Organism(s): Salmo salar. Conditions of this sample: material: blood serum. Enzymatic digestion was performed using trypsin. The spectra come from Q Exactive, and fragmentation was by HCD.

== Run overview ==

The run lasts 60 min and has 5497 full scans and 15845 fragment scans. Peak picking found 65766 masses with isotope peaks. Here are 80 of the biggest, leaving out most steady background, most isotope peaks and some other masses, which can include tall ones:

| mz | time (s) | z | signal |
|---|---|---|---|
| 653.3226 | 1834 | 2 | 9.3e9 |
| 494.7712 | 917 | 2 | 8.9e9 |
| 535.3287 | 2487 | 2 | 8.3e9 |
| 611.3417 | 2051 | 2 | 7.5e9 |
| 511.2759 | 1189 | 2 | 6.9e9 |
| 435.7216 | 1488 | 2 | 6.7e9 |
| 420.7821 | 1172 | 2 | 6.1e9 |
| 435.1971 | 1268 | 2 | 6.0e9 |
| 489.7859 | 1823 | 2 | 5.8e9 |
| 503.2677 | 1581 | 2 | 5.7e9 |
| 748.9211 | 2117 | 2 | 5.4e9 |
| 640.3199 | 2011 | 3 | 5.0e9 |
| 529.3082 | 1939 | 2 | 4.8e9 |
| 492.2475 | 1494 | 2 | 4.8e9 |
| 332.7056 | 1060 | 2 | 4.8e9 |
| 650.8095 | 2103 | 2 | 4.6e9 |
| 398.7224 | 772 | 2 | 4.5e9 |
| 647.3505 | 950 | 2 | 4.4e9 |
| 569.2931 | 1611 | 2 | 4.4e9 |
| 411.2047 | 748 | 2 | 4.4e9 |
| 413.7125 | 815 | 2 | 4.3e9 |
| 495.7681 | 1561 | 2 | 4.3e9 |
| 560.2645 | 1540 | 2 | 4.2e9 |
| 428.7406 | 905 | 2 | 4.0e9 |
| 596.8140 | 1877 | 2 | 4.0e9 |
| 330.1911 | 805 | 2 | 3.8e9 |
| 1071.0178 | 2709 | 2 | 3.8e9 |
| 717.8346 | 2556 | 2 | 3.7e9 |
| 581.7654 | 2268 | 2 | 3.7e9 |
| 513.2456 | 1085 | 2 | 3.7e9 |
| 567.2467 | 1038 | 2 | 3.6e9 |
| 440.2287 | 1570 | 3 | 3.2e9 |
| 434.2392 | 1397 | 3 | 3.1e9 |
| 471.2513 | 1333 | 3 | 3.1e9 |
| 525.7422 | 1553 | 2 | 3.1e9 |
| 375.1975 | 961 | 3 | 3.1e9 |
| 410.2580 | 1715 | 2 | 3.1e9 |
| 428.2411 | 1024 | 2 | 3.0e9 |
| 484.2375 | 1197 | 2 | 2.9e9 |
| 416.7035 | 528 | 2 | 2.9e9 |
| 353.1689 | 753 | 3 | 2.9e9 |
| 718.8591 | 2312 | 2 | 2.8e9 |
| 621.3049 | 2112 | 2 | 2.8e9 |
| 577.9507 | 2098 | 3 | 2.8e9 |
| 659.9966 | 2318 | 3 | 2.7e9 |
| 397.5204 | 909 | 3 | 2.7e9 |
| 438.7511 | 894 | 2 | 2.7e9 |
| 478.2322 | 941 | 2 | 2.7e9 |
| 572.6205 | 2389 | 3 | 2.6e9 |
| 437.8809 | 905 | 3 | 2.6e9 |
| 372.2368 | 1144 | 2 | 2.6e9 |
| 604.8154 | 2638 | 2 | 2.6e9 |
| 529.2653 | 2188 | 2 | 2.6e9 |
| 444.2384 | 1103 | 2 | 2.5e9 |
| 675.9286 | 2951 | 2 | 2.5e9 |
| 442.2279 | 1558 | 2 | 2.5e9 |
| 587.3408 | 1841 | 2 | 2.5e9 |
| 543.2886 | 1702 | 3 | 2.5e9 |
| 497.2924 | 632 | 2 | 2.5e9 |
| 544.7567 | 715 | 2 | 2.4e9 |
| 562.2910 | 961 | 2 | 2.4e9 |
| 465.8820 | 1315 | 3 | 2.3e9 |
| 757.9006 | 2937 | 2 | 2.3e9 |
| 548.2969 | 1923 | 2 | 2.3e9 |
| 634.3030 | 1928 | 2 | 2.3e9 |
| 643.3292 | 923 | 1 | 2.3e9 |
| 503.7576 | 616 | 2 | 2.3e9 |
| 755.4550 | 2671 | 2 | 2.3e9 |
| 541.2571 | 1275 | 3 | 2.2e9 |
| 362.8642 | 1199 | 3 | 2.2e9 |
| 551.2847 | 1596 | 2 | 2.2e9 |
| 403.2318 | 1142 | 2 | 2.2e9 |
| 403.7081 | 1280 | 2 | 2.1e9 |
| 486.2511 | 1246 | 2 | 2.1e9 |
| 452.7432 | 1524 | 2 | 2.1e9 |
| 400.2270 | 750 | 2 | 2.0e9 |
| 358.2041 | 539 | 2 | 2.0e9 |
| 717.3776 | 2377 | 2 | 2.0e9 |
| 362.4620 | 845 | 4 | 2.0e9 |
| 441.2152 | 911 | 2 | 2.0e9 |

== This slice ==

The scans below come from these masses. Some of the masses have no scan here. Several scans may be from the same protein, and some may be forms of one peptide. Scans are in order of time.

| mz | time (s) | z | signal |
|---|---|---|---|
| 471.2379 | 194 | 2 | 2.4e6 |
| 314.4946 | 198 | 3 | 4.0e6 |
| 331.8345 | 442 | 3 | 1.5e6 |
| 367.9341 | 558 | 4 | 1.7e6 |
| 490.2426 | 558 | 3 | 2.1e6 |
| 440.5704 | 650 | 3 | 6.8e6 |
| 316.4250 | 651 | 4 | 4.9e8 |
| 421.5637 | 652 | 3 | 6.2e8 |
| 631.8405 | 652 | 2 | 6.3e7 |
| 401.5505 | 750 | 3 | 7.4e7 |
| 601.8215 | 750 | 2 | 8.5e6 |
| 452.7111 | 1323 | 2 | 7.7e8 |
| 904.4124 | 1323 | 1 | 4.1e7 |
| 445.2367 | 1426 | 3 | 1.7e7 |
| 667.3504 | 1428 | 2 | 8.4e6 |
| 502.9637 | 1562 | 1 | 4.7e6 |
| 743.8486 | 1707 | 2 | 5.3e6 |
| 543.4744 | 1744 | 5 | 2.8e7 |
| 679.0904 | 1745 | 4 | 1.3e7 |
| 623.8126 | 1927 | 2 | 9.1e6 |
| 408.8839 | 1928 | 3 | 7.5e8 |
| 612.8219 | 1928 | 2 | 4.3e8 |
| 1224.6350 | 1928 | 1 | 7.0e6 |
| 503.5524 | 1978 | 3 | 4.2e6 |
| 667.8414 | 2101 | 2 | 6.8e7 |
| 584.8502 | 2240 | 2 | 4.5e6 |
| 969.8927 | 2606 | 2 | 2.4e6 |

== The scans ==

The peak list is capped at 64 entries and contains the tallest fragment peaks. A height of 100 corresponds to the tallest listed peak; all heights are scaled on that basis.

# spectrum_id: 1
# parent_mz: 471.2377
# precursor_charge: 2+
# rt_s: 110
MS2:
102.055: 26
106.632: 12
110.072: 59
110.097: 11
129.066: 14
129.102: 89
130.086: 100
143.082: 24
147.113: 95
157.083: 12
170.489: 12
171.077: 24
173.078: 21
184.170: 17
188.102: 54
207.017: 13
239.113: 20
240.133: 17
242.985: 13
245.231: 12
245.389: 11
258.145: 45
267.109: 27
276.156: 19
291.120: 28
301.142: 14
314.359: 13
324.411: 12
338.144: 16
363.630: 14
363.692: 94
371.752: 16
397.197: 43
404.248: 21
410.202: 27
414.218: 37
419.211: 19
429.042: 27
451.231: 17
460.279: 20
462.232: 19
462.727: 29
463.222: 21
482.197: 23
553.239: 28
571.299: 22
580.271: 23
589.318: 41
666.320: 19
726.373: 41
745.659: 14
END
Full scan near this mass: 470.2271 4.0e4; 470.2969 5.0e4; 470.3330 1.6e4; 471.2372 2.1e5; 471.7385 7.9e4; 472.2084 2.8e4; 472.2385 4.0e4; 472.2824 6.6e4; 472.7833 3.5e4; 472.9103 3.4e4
Top hit: NTHEALEK
Assignment confidence: 99%
Source protein: C type lectin receptor B isoform X1 (LOC100136447, A0ABM3ERE1)
Explained peaks: 130.09 -> y(1)-NH3; 147.11 -> y(1); 363.69 -> y(6)^2; 129.10 -> y(1)-H2O; 110.07 -> Imm-H; 188.10 -> a(2); 258.15 -> y(2)-H2O; 726.37 -> y(6); 589.32 -> y(5); 414.22 -> y(7)^2; 462.73 -> p-NH3^2; 553.24 -> b(5); 267.11 -> internal HE; 102.06 -> Imm-E; 482.20 -> b(4); 571.30 -> y(5)-H2O; 239.11 -> internal TH; 460.28 -> y(4); 276.16 -> y(2); 666.32 -> b(6); 462.23 -> p-H2O^2; 451.23 -> internal HEAL; 338.14 -> internal HEA

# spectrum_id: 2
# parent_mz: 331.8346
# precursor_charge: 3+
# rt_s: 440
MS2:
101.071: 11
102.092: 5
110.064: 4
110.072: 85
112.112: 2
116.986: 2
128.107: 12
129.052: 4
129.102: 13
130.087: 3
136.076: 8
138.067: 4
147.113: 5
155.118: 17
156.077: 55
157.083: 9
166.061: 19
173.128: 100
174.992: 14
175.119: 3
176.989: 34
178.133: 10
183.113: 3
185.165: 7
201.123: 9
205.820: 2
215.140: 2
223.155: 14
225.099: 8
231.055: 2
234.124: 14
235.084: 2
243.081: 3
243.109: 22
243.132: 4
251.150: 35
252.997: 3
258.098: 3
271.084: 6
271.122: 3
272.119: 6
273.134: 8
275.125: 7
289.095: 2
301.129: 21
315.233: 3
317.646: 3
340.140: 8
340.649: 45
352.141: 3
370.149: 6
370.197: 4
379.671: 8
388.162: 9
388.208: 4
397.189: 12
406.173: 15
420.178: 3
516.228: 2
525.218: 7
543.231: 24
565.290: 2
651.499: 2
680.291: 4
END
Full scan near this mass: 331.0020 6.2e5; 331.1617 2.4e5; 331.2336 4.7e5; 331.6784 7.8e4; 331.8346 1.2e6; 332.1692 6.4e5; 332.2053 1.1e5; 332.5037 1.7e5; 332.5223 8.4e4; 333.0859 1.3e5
Top hit: TVLHHYSH
Assignment confidence: 99%
Source protein: C type lectin receptor B isoform X1 (LOC100136447, A0ABM3ERE1)
Explained peaks: 173.13 -> a(2); 110.07 -> Imm-H; 156.08 -> y(1); 340.65 -> y(5)^2; 251.15 -> internal LH; 543.23 -> y(4); 243.11 -> y(2); 301.13 -> internal HY; 406.17 -> y(3); 223.16 -> internal LH-CO; 397.19 -> y(6)^2; 201.12 -> b(2); 388.16 -> y(3)-H2O; 273.13 -> internal HY-CO; 136.08 -> Imm-Y; 225.10 -> y(2)-H2O; 275.13 -> internal HH; 525.22 -> y(4)-H2O; 272.12 -> y(4)^2; 388.21 -> internal LHH; 138.07 -> y(1)-H2O; 680.29 -> y(5); 183.11 -> b(2)-H2O

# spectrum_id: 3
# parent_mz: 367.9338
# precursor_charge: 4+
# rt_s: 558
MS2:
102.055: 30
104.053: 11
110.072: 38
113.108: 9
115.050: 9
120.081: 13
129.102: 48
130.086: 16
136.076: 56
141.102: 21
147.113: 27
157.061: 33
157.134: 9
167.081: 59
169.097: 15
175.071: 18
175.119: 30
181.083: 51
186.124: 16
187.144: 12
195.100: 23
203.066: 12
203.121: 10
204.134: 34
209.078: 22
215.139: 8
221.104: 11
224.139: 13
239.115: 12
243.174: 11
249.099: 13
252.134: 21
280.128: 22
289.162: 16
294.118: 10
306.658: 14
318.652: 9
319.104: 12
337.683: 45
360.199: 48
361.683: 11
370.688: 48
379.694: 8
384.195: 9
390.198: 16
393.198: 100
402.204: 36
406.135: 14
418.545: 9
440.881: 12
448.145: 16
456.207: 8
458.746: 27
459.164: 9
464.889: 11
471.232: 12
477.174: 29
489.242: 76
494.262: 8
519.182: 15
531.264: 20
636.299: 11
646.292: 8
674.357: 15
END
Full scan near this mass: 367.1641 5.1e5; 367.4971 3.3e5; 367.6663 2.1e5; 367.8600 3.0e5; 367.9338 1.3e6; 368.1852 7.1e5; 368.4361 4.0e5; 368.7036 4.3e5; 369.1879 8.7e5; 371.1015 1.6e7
Top hit: NTHEALEK(cam)EANR
Assignment confidence: 90%
Source protein: C type lectin receptor B isoform X1 (LOC100136447, A0ABM3ERE1)
Explained peaks: 393.20 -> y(6)-H2O^2; 489.24 -> y(4); 360.20 -> y(3); 337.68 -> y(5)^2; 110.07 -> Imm-H; 402.20 -> y(6)^2; 102.06 -> Imm-E; 175.12 -> y(1); 458.75 -> y(7)^2; 289.16 -> y(2); 674.36 -> y(5); 471.23 -> y(4)-H2O; 418.55 -> y(10)^3; 494.26 -> y(8)^2

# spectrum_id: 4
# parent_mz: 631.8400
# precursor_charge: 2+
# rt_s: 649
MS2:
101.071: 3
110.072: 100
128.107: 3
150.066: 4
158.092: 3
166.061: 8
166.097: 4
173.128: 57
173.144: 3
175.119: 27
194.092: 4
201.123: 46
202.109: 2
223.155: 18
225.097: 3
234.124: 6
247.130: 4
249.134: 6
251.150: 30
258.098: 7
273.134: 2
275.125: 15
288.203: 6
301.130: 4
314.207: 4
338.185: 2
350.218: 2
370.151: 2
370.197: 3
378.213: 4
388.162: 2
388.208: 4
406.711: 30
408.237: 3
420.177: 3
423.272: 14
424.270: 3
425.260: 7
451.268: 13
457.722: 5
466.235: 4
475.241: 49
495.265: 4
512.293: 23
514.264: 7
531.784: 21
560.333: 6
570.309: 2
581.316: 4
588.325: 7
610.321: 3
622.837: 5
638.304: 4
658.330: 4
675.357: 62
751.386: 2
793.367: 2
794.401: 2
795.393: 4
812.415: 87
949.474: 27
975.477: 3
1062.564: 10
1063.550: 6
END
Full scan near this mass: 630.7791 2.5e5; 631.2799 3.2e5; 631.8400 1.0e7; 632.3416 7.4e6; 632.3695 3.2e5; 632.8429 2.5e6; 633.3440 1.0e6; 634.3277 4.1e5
Relative to scan 2, this peptide measures about 269.18 Da heavier. Shared peaks include scan 2's b(2). Shifted by that mass, divided by the ion's charge: scan 2's y(1) to 425.26 (y(3) here), y(2) to 512.29 (y(4) here), y(3) to 675.36 (y(5) here), y(4) to 812.42 (y(6) here), y(4)^2 to 406.71 (y(6)^2 here).
Top hit: TVLHHYSHLR
Assignment confidence: 99%
Source protein: C type lectin receptor B isoform X1 (LOC100136447, A0ABM3ERE1)
Explained peaks: 110.07 -> Imm-H; 812.42 -> y(6); 675.36 -> y(5); 173.13 -> a(2); 475.24 -> y(7)^2; 201.12 -> b(2); 406.71 -> y(6)^2; 251.15 -> internal LH; 949.47 -> y(7); 175.12 -> y(1); 512.29 -> y(4); 531.78 -> y(8)^2; 223.16 -> internal LH-CO; 275.13 -> internal HH; 423.27 -> a(4); 451.27 -> b(4); 1062.56 -> y(8); 425.26 -> y(3); 588.33 -> b(5); 560.33 -> a(5); 288.20 -> y(2); 622.84 -> p-H2O^2; 301.13 -> internal HY; 466.24 -> y(7)-H2O^2; 658.33 -> y(5)-NH3; 795.39 -> y(6)-NH3; 581.32 -> y(9)^2; 247.13 -> internal HH-CO; 314.21 -> b(3); 388.21 -> internal LHH; 495.27 -> y(4)-NH3; 408.24 -> y(3)-NH3; 225.10 -> internal SH; 975.48 -> b(8); 158.09 -> y(1)-NH3; 273.13 -> internal HY-CO; 338.19 -> y(5)^2; 751.39 -> b(6); 350.22 -> internal VLH; 370.15 -> internal HYS-H2O; 794.40 -> y(6)-H2O; 388.16 -> internal HYS; 570.31 -> b(5)-H2O

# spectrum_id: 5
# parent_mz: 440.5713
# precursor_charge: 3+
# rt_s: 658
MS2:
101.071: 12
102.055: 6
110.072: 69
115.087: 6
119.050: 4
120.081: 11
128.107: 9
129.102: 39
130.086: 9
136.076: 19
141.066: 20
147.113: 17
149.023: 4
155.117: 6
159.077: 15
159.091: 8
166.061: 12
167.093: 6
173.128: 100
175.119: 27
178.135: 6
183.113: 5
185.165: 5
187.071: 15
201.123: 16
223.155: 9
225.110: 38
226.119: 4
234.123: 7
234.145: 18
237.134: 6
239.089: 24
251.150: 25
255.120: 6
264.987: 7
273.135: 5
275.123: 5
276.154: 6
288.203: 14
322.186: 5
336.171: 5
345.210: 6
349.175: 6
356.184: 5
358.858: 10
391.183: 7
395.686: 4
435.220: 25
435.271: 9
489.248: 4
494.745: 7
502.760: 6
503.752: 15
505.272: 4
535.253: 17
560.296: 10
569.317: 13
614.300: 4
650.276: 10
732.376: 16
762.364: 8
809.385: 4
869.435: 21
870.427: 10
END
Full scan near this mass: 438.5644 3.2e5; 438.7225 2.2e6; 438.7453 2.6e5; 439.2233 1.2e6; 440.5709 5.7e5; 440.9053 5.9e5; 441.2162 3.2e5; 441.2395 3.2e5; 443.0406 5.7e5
Relative to scan 4, this peptide measures about 57.03 Da heavier. Shared peaks include that scan's b(2), y(1) and y(2). Moved by the same mass, divided by the ion's charge: scan 4's y(4) to 569.32, y(5) to 732.38, y(6) to 869.44, y(6)^2 to 435.22, y(7)^2 to 503.75.
Top hit: TVLHHYSH(cam)LR
Assignment confidence: 75%
Source protein: C type lectin receptor B isoform X1 (LOC100136447, A0ABM3ERE1), if the peptide is right
Explained peaks: 173.13 -> a(2); 110.07 -> Imm-H; 175.12 -> y(1); 251.15 -> internal LH; 435.22 -> y(6)^2; 869.44 -> y(6); 136.08 -> Imm-Y; 201.12 -> b(2); 732.38 -> y(5); 503.75 -> y(7)^2; 288.20 -> y(2); 569.32 -> y(4); 560.30 -> y(8)^2; 223.16 -> internal LH-CO; 494.75 -> y(7)-H2O^2; 276.15 -> y(4)-H2O^2; 275.12 -> internal HH; 336.17 -> y(7)^3; 183.11 -> b(2)-H2O

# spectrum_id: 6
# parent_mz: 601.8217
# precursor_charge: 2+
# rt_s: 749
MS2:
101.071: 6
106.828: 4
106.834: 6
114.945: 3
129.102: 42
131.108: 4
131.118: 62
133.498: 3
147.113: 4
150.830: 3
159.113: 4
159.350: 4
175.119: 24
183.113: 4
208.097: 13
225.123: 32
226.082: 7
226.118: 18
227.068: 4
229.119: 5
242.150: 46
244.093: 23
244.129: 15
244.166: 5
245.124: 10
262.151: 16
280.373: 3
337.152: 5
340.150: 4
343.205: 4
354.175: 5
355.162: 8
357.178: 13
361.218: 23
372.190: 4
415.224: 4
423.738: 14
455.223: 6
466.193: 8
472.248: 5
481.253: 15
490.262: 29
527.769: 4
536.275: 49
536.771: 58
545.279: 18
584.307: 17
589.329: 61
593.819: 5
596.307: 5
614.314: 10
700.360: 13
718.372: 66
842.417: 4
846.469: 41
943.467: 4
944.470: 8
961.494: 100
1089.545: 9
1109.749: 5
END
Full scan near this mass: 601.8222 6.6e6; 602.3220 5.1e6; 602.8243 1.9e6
Top hit: IQDKEVEVSR
Assignment confidence: 99%
Source protein: Inter-alpha-trypsin inhibitor heavy chain H3 isoform X1 (LOC106583443, A0A1S3P657)
Explained peaks: 961.49 -> y(8); 718.37 -> y(6); 589.33 -> y(5); 536.77 -> y(9)-NH3^2; 536.28 -> y(9)-H2O^2; 242.15 -> b(2); 846.47 -> y(7); 225.12 -> b(2)-NH3; 490.26 -> y(4); 175.12 -> y(1); 361.22 -> y(3); 244.09 -> internal QD; 545.28 -> y(9)^2; 262.15 -> y(2); 244.13 -> internal DK; 481.25 -> y(8)^2; 423.74 -> y(7)^2; 357.18 -> b(3); 700.36 -> y(6)-H2O; 245.12 -> y(2)-NH3; 614.31 -> b(5); 1089.55 -> y(9); 944.47 -> y(8)-NH3; 101.07 -> Imm-Q; 229.12 -> internal EV; 472.25 -> y(4)-H2O; 596.31 -> b(5)-H2O; 372.19 -> internal QDK; 842.42 -> b(7); 340.15 -> b(3)-NH3; 415.22 -> y(7)-NH3^2; 343.21 -> y(3)-H2O

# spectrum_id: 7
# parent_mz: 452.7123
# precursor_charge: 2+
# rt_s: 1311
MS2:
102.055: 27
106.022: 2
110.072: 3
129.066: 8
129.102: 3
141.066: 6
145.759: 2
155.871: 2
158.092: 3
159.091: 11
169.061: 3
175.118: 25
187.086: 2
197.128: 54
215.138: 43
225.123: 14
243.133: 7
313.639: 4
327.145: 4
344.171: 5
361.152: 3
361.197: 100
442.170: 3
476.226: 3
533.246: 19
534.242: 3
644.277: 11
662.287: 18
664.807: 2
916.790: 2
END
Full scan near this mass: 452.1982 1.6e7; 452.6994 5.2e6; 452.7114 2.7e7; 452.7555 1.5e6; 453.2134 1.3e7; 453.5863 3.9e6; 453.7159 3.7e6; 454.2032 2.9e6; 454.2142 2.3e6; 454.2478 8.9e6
Top hit: ELEGDWR
Assignment confidence: 99%
Source protein: C type lectin receptor B isoform X1 (LOC100136447, A0ABM3ERE1)
Explained peaks: 361.20 -> y(2); 215.14 -> a(2); 102.06 -> a(1); 175.12 -> y(1); 533.25 -> y(4); 662.29 -> y(5); 225.12 -> b(2)-H2O; 644.28 -> y(5)-H2O; 159.09 -> Imm-W; 243.13 -> b(2); 344.17 -> y(2)-NH3; 476.23 -> y(3); 158.09 -> y(1)-NH3

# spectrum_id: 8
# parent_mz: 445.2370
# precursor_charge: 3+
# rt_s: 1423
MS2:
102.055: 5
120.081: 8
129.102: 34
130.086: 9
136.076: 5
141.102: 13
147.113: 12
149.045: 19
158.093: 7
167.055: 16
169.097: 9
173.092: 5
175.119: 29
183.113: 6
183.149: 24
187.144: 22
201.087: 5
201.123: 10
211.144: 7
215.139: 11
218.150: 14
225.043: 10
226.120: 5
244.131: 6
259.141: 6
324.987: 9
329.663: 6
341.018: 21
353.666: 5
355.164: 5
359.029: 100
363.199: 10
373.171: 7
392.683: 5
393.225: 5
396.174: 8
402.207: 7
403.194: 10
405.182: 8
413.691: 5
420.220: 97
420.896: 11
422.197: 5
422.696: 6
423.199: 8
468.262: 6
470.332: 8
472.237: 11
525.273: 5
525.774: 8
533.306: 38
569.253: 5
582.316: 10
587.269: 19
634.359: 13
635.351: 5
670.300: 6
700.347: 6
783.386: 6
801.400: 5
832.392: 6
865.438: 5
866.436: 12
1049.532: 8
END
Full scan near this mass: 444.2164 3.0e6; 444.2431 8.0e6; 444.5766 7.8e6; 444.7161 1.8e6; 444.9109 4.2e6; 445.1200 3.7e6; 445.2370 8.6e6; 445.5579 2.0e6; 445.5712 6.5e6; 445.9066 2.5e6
Top hit: DKEVDITIGSTR
Assignment confidence: 99%
Source protein: Inter-alpha-trypsin inhibitor heavy chain H3 isoform X1 (LOC106583443, A0A1S3P657)
Explained peaks: 420.22 -> y(4); 533.31 -> y(5); 175.12 -> y(1); 587.27 -> b(5); 634.36 -> y(6); 472.24 -> b(4); 403.19 -> y(4)-NH3; 363.20 -> y(3); 158.09 -> y(1)-NH3; 402.21 -> y(4)-H2O; 373.17 -> b(3); 259.14 -> y(2)-NH3; 244.13 -> b(2); 783.39 -> b(7)-H2O; 700.35 -> b(6); 102.06 -> Imm-E; 392.68 -> b(7)-NH3^2; 355.16 -> b(3)-H2O; 226.12 -> b(2)-H2O; 801.40 -> b(7); 569.25 -> b(5)-H2O

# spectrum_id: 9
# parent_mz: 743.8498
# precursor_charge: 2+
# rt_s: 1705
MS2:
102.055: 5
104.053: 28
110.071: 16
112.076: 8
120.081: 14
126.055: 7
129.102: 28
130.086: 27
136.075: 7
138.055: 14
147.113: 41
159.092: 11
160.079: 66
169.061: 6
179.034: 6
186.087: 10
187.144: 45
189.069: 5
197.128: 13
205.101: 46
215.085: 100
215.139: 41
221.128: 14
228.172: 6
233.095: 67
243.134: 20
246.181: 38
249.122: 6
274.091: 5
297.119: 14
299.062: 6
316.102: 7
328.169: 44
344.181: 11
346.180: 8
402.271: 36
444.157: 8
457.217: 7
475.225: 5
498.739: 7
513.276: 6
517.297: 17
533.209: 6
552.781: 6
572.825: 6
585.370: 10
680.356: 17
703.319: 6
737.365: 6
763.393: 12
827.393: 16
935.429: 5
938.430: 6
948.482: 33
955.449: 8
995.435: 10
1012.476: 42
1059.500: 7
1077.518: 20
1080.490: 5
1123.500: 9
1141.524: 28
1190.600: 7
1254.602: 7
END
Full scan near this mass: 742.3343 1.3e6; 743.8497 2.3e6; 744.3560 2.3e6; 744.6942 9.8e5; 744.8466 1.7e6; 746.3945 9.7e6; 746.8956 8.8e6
Top hit: MTIEGQM(ox)YDGVVK
Assignment confidence: 99%
Source protein: Inter-alpha-trypsin inhibitor heavy chain H3 isoform X1 (LOC106583443, A0A1S3P657)
Explained peaks: 215.09 -> b(2)-H2O; 233.10 -> b(2); 205.10 -> a(2); 187.14 -> internal TI-CO; 328.17 -> b(3)-H2O; 1012.48 -> y(9); 215.14 -> internal TI; 147.11 -> y(1); 246.18 -> y(2); 402.27 -> y(4); 948.48 -> y(9)-CH4SO; 104.05 -> Imm-M; 1141.52 -> y(10); 129.10 -> y(1)-H2O; 130.09 -> y(1)-NH3; 243.13 -> internal IE; 1077.52 -> y(10)-CH4SO; 517.30 -> y(5); 680.36 -> y(6); 827.39 -> y(7); 197.13 -> internal TI-H2O; 763.39 -> y(7)-CH4SO; 344.18 -> internal TIE; 186.09 -> internal GQ; 1123.50 -> y(10)-H2O; 346.18 -> b(3); 955.45 -> y(8); 1254.60 -> y(11); 136.08 -> Imm-Y; 1190.60 -> y(11)-CH4SO; 938.43 -> y(8)-NH3; 228.17 -> y(2)-H2O; 475.23 -> b(4); 102.06 -> Imm-E

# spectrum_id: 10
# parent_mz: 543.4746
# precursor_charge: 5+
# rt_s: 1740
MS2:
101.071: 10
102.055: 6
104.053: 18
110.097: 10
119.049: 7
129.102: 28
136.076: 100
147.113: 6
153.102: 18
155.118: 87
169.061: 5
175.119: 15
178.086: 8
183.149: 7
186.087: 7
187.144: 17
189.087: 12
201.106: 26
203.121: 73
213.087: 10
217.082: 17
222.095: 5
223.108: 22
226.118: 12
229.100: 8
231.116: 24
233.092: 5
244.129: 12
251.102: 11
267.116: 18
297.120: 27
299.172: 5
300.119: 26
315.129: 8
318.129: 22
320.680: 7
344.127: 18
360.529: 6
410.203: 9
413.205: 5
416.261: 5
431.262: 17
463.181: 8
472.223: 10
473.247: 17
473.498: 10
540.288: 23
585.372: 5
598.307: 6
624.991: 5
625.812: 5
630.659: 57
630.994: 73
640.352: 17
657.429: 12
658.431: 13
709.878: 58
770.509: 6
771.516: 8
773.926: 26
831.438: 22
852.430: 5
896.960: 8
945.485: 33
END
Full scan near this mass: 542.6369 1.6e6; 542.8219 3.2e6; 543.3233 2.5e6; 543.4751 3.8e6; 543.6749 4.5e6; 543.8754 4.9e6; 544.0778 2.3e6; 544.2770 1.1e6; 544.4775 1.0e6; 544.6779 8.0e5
Top hit: VMYSETIPMDKPIEARPDSHIQR
Assignment confidence: 99%
Source protein: Inter-alpha-trypsin inhibitor heavy chain H3 isoform X1 (LOC106583443, A0A1S3P657)
Explained peaks: 136.08 -> Imm-Y; 203.12 -> a(2); 630.99 -> y(16)^3 M+1; 709.88 -> y(12)^2; 630.66 -> y(16)^3; 945.49 -> y(16)^2; 201.11 -> internal PM-CO; 773.93 -> y(13)^2; 300.12 -> internal PDS; 231.12 -> b(2); 540.29 -> y(9)^2; 831.44 -> y(14)^2; 318.13 -> internal SET; 223.11 -> internal YS-CO; 344.13 -> internal PMD; 104.05 -> Imm-M; 640.35 -> y(5); 217.08 -> internal SE; 175.12 -> y(1); 244.13 -> internal DK; 189.09 -> internal SE-CO; 251.10 -> internal YS; 101.07 -> Imm-Q; 213.09 -> internal PD; 472.22 -> internal PMDK; 896.96 -> y(15)^2; 229.10 -> internal PM; 320.68 -> y(5)^2; 598.31 -> y(15)^3; 360.53 -> y(9)^3; 102.06 -> Imm-E; 852.43 -> y(7); 233.09 -> internal YS-H2O; 416.26 -> y(3)

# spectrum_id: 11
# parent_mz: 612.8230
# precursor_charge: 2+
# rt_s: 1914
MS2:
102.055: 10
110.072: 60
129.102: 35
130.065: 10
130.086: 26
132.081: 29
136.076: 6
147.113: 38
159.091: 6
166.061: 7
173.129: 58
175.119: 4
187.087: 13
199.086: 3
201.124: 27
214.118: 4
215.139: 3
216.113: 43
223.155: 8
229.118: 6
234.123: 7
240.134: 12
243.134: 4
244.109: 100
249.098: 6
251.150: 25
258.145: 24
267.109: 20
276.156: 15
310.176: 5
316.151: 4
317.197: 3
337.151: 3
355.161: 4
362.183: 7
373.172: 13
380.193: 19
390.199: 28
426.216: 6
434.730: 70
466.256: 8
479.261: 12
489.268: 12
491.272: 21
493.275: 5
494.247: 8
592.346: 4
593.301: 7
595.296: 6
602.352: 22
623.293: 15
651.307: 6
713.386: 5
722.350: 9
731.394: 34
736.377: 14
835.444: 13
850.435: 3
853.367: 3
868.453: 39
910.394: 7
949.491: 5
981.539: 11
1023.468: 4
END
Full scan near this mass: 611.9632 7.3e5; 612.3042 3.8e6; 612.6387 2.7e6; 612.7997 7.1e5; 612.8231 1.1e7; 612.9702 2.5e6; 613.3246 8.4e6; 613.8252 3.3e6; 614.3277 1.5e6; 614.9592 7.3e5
Top hit: GWLHELVNEK
Assignment confidence: 99%
Source protein: C type lectin receptor B isoform X1 (LOC100136447, A0ABM3ERE1)
Explained peaks: 244.11 -> b(2); 434.73 -> y(7)^2; 110.07 -> Imm-H; 216.11 -> a(2); 868.45 -> y(7); 147.11 -> y(1); 129.10 -> y(1)-H2O; 731.39 -> y(6); 390.20 -> y(3); 130.09 -> y(1)-NH3; 251.15 -> internal LH; 258.15 -> y(2)-H2O; 602.35 -> y(5); 491.27 -> y(8)^2; 267.11 -> internal HE; 380.19 -> internal LHE; 276.16 -> y(2); 623.29 -> b(5); 736.38 -> b(6); 835.44 -> b(7); 373.17 -> y(3)-NH3; 479.26 -> internal HELV; 489.27 -> y(4); 981.54 -> y(8); 102.06 -> Imm-E; 494.25 -> b(4); 223.16 -> internal LH-CO; 466.26 -> a(4); 362.18 -> internal LHE-H2O; 159.09 -> Imm-W; 595.30 -> a(5); 426.22 -> y(7)-NH3^2; 249.10 -> internal HE-H2O; 949.49 -> b(8); 713.39 -> y(6)-H2O; 493.28 -> internal LHEL; 214.12 -> internal VN; 243.13 -> internal EL; 850.44 -> y(7)-H2O; 215.14 -> internal EL-CO

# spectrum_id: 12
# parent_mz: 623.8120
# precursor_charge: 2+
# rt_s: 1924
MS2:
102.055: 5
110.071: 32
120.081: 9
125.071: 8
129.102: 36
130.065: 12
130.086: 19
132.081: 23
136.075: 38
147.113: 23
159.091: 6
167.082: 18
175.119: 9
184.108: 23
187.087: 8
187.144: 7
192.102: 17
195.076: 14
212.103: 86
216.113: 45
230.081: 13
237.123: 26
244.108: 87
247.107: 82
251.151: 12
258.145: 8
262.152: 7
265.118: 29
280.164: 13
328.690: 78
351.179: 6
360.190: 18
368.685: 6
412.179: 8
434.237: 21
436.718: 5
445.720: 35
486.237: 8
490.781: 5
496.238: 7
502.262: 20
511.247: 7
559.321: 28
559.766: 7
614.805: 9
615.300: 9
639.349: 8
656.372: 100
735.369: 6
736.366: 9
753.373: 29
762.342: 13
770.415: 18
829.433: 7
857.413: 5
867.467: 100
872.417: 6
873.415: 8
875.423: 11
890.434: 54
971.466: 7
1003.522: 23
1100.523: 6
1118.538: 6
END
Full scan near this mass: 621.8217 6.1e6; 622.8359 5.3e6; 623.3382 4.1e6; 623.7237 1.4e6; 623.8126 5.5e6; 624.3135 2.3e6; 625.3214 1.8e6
Top hit: unidentified

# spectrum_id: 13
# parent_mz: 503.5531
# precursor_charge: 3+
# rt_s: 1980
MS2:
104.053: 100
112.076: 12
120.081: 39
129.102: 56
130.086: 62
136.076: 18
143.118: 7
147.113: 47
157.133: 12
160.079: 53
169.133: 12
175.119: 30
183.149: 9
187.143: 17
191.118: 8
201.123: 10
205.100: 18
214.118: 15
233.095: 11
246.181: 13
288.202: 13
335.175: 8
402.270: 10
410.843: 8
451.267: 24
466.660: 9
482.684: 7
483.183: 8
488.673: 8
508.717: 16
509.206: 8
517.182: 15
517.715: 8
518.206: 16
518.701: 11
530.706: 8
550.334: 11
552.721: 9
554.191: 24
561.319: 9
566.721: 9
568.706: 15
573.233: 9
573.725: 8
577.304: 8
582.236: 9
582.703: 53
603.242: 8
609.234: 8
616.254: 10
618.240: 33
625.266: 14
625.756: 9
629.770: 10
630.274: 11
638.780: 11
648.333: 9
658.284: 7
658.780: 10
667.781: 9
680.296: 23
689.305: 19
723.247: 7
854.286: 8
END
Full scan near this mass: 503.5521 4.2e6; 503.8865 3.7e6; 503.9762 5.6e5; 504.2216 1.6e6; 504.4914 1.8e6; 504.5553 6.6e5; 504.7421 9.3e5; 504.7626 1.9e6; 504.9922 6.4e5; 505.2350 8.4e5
Relative to scan 9, this peptide measures about 21.95 Da heavier. The peaks in common include scan 9's b(2), y(1), y(2) and y(4).
Top hit: MTIEGQMYDGVVK and a calcium ion in place of two protons (+37.947 Da), position not fixed by the fragments
Assignment confidence: 90%
Source protein: Inter-alpha-trypsin inhibitor heavy chain H3 isoform X1 (LOC106583443, A0A1S3P657)
Explained peaks: 104.05 -> Imm-M; 130.09 -> y(1)-NH3; 129.10 -> y(1)-H2O; 147.11 -> y(1); 680.30 -> y(12)-H2O^2; 689.31 -> y(12)^2; 205.10 -> a(2); 136.08 -> Imm-Y; 508.72 -> y(9)-H2O^2; 246.18 -> y(2); 630.27 -> y(11)-H2O^2 M+1; 233.10 -> b(2); 638.78 -> y(11)^2; 402.27 -> y(4); 629.77 -> y(11)-H2O^2; 582.24 -> y(10)^2; 573.23 -> y(10)-H2O^2; 517.72 -> y(9)^2; 509.21 -> y(9)-NH3^2; 573.73 -> y(10)-NH3^2

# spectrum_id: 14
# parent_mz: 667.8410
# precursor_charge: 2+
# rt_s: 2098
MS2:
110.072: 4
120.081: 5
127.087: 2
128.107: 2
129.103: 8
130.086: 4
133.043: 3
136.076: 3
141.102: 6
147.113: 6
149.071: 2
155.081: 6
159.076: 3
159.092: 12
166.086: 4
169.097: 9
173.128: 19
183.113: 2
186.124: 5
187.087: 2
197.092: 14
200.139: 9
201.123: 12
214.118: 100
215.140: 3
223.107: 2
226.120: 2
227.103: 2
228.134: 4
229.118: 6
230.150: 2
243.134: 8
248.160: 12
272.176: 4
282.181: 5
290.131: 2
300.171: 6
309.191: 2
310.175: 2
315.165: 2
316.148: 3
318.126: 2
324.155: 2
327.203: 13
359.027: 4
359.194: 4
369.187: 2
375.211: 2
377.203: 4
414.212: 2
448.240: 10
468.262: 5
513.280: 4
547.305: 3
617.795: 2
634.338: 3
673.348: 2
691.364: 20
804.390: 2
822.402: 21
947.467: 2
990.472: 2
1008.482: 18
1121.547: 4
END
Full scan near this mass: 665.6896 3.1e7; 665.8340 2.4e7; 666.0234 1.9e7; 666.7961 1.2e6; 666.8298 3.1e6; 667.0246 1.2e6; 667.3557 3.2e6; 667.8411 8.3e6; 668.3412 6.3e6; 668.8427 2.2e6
Top hit: VNIWMGSVAETK
Assignment confidence: 99%
Source protein: Ependymin-2 (epd2, P28772)
Explained peaks: 214.12 -> b(2); 822.40 -> y(8); 691.36 -> y(7); 1008.48 -> y(9); 197.09 -> b(2)-NH3; 327.20 -> b(3); 159.09 -> Imm-W; 248.16 -> y(2); 448.24 -> y(4); 200.14 -> internal NI-CO; 129.10 -> y(1)-H2O; 300.17 -> internal IW; 147.11 -> y(1); 186.12 -> a(2); 359.19 -> y(3)-H2O; 377.20 -> y(3); 272.18 -> internal IW-CO; 513.28 -> b(4); 228.13 -> internal NI; 130.09 -> y(1)-NH3; 547.31 -> y(5); 634.34 -> y(6); 290.13 -> internal WM-CO; 804.39 -> y(8)-H2O; 318.13 -> internal WM; 315.17 -> internal GSVA; 673.35 -> y(7)-H2O; 309.19 -> b(3)-H2O; 230.15 -> y(2)-H2O; 310.18 -> b(3)-NH3; 414.21 -> internal NIW; 990.47 -> y(9)-H2O

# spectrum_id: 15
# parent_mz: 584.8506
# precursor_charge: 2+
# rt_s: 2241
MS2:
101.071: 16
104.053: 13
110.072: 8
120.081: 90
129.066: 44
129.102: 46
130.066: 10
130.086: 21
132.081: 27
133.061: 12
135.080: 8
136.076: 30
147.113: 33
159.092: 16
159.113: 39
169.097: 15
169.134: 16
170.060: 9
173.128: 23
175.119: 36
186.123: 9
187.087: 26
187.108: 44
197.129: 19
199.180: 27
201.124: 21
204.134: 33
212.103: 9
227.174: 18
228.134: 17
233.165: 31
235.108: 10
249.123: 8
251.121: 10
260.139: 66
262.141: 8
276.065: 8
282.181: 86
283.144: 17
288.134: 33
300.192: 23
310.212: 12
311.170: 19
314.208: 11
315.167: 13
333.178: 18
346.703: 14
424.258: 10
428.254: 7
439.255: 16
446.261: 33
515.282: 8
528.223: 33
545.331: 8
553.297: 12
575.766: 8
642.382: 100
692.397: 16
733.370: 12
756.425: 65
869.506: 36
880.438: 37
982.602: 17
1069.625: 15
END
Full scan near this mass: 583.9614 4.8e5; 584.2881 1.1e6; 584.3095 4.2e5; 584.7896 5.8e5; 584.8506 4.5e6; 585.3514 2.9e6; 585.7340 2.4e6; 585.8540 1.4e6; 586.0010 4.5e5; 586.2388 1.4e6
Top hit: VSLLNPVLEGK
Assignment confidence: 99%
Source protein: Natterin-3 (LOC106580260, A0A1S3NMU0)
Explained peaks: 642.38 -> y(6); 282.18 -> b(3)-H2O; 756.43 -> y(7); 129.10 -> y(1)-H2O; 187.11 -> b(2); 159.11 -> a(2); 869.51 -> y(8); 446.26 -> y(4); 204.13 -> y(2); 147.11 -> y(1); 300.19 -> b(3); 130.09 -> y(1)-NH3; 311.17 -> internal NPV; 333.18 -> y(3); 982.60 -> y(9); 439.26 -> internal PVLE; 1069.63 -> y(10); 169.10 -> b(2)-H2O; 315.17 -> y(3)-H2O; 310.21 -> internal PVL; 314.21 -> internal SLL; 424.26 -> internal LNPV; 186.12 -> y(2)-H2O; 545.33 -> y(5); 428.25 -> y(4)-H2O

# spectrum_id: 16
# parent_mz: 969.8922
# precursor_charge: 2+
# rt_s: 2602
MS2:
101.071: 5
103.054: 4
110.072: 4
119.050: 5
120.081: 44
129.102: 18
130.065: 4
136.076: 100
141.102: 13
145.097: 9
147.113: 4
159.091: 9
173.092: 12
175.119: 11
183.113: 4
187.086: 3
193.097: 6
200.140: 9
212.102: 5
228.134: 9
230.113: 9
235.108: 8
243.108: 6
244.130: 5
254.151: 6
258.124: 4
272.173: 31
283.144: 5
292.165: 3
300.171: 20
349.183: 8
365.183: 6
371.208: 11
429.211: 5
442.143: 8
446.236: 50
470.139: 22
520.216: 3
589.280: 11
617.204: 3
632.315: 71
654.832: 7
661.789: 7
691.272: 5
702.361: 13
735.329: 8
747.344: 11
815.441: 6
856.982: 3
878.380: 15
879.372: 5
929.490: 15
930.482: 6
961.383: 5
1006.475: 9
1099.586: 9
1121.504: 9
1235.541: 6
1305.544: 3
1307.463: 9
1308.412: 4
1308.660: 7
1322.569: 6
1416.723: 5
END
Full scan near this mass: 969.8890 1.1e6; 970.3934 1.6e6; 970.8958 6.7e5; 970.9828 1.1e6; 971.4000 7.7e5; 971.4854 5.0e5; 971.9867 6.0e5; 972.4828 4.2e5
Top hit: C(pyrocam)YYFSNDKMDWPSSR
Assignment confidence: 70%
Source protein: C type lectin receptor B isoform X1 (LOC100136447, A0ABM3ERE1), if the peptide is right
Explained peaks: 136.08 -> Imm-Y; 632.32 -> y(5); 446.24 -> y(4); 120.08 -> Imm-F; 470.14 -> b(3); 878.38 -> y(7); 175.12 -> y(1); 747.34 -> y(6); 159.09 -> Imm-W; 1006.48 -> y(8); 1121.50 -> y(9); 1307.46 -> b(10); 235.11 -> internal FS; 349.18 -> y(3); 442.14 -> a(3); 735.33 -> y(12)^2; 661.79 -> y(11)^2; 1322.57 -> y(11); 1235.54 -> y(10); 429.21 -> y(4)-NH3; 244.13 -> internal DK; 961.38 -> p-NH3^2; 617.20 -> b(4); 1305.54 -> y(11)-NH3

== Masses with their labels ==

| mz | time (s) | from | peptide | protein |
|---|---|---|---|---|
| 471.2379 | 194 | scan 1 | NTHEALEK | C type lectin receptor B isoform X1 (A0ABM3ERE1) |
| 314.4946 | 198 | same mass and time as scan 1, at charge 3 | NTHEALEK | C type lectin receptor B isoform X1 (A0ABM3ERE1) |
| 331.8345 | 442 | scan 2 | TVLHHYSH | C type lectin receptor B isoform X1 (A0ABM3ERE1) |
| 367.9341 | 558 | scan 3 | NTHEALEK(cam)EANR | C type lectin receptor B isoform X1 (A0ABM3ERE1) |
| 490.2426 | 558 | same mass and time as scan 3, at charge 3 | NTHEALEK(cam)EANR | C type lectin receptor B isoform X1 (A0ABM3ERE1) |
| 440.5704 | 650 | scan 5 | TVLHHYSH(cam)LR (uncertain) | C type lectin receptor B isoform X1 (A0ABM3ERE1), if the peptide is right |
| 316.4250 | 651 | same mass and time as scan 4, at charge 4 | TVLHHYSHLR | C type lectin receptor B isoform X1 (A0ABM3ERE1) |
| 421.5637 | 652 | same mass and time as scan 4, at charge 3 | TVLHHYSHLR | C type lectin receptor B isoform X1 (A0ABM3ERE1) |
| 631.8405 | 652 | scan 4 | TVLHHYSHLR | C type lectin receptor B isoform X1 (A0ABM3ERE1) |
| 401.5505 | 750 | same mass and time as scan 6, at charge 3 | IQDKEVEVSR | Inter-alpha-trypsin inhibitor heavy chain H3 isoform X1 (A0A1S3P657) |
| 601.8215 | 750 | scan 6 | IQDKEVEVSR | Inter-alpha-trypsin inhibitor heavy chain H3 isoform X1 (A0A1S3P657) |
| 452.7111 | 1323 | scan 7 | ELEGDWR | C type lectin receptor B isoform X1 (A0ABM3ERE1) |
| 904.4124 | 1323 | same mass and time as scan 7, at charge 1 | ELEGDWR | C type lectin receptor B isoform X1 (A0ABM3ERE1) |
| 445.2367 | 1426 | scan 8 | DKEVDITIGSTR | Inter-alpha-trypsin inhibitor heavy chain H3 isoform X1 (A0A1S3P657) |
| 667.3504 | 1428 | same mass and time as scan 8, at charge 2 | DKEVDITIGSTR | Inter-alpha-trypsin inhibitor heavy chain H3 isoform X1 (A0A1S3P657) |
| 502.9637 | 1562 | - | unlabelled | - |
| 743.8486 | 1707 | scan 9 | MTIEGQM(ox)YDGVVK | Inter-alpha-trypsin inhibitor heavy chain H3 isoform X1 (A0A1S3P657) |
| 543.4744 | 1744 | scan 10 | VMYSETIPMDKPIEARPDSHIQR | Inter-alpha-trypsin inhibitor heavy chain H3 isoform X1 (A0A1S3P657) |
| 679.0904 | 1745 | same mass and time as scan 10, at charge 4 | VMYSETIPMDKPIEARPDSHIQR | Inter-alpha-trypsin inhibitor heavy chain H3 isoform X1 (A0A1S3P657) |
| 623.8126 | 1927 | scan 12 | unlabelled | - |
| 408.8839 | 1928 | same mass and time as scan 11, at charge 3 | GWLHELVNEK | C type lectin receptor B isoform X1 (A0ABM3ERE1) |
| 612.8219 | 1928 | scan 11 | GWLHELVNEK | C type lectin receptor B isoform X1 (A0ABM3ERE1) |
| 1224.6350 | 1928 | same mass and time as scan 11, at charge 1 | GWLHELVNEK | C type lectin receptor B isoform X1 (A0ABM3ERE1) |
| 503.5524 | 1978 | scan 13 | MTIEGQMYDGVVK, carrying a calcium ion in place of two protons (+37.947 Da) at an undetermined site | Inter-alpha-trypsin inhibitor heavy chain H3 isoform X1 (A0A1S3P657) |
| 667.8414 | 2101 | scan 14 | VNIWMGSVAETK | epd2 |
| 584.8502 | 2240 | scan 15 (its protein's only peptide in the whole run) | VSLLNPVLEGK | Natterin-3 (A0A1S3NMU0) (rests on one peptide) |
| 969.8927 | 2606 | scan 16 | C(pyrocam)YYFSNDKMDWPSSR (uncertain) | C type lectin receptor B isoform X1 (A0ABM3ERE1), if the peptide is right |

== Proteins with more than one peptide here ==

- Scans 1, 2, 3, 4, 7 and 11: 6 peptides of C type lectin receptor B isoform X1 (LOC100136447, A0ABM3ERE1). These scans cover residues 84-93, 116-125, 157-168 and 184-190 of its 255 residues. Scans 5 and 16 may belong here too.
- Scans 6, 8, 9, 10 and 13: 4 peptides of Inter-alpha-trypsin inhibitor heavy chain H3 isoform X1 (LOC106583443, A0A1S3P657). These scans cover residues 81-93, 508-530, 822-833 and 883-892 of its 929 residues.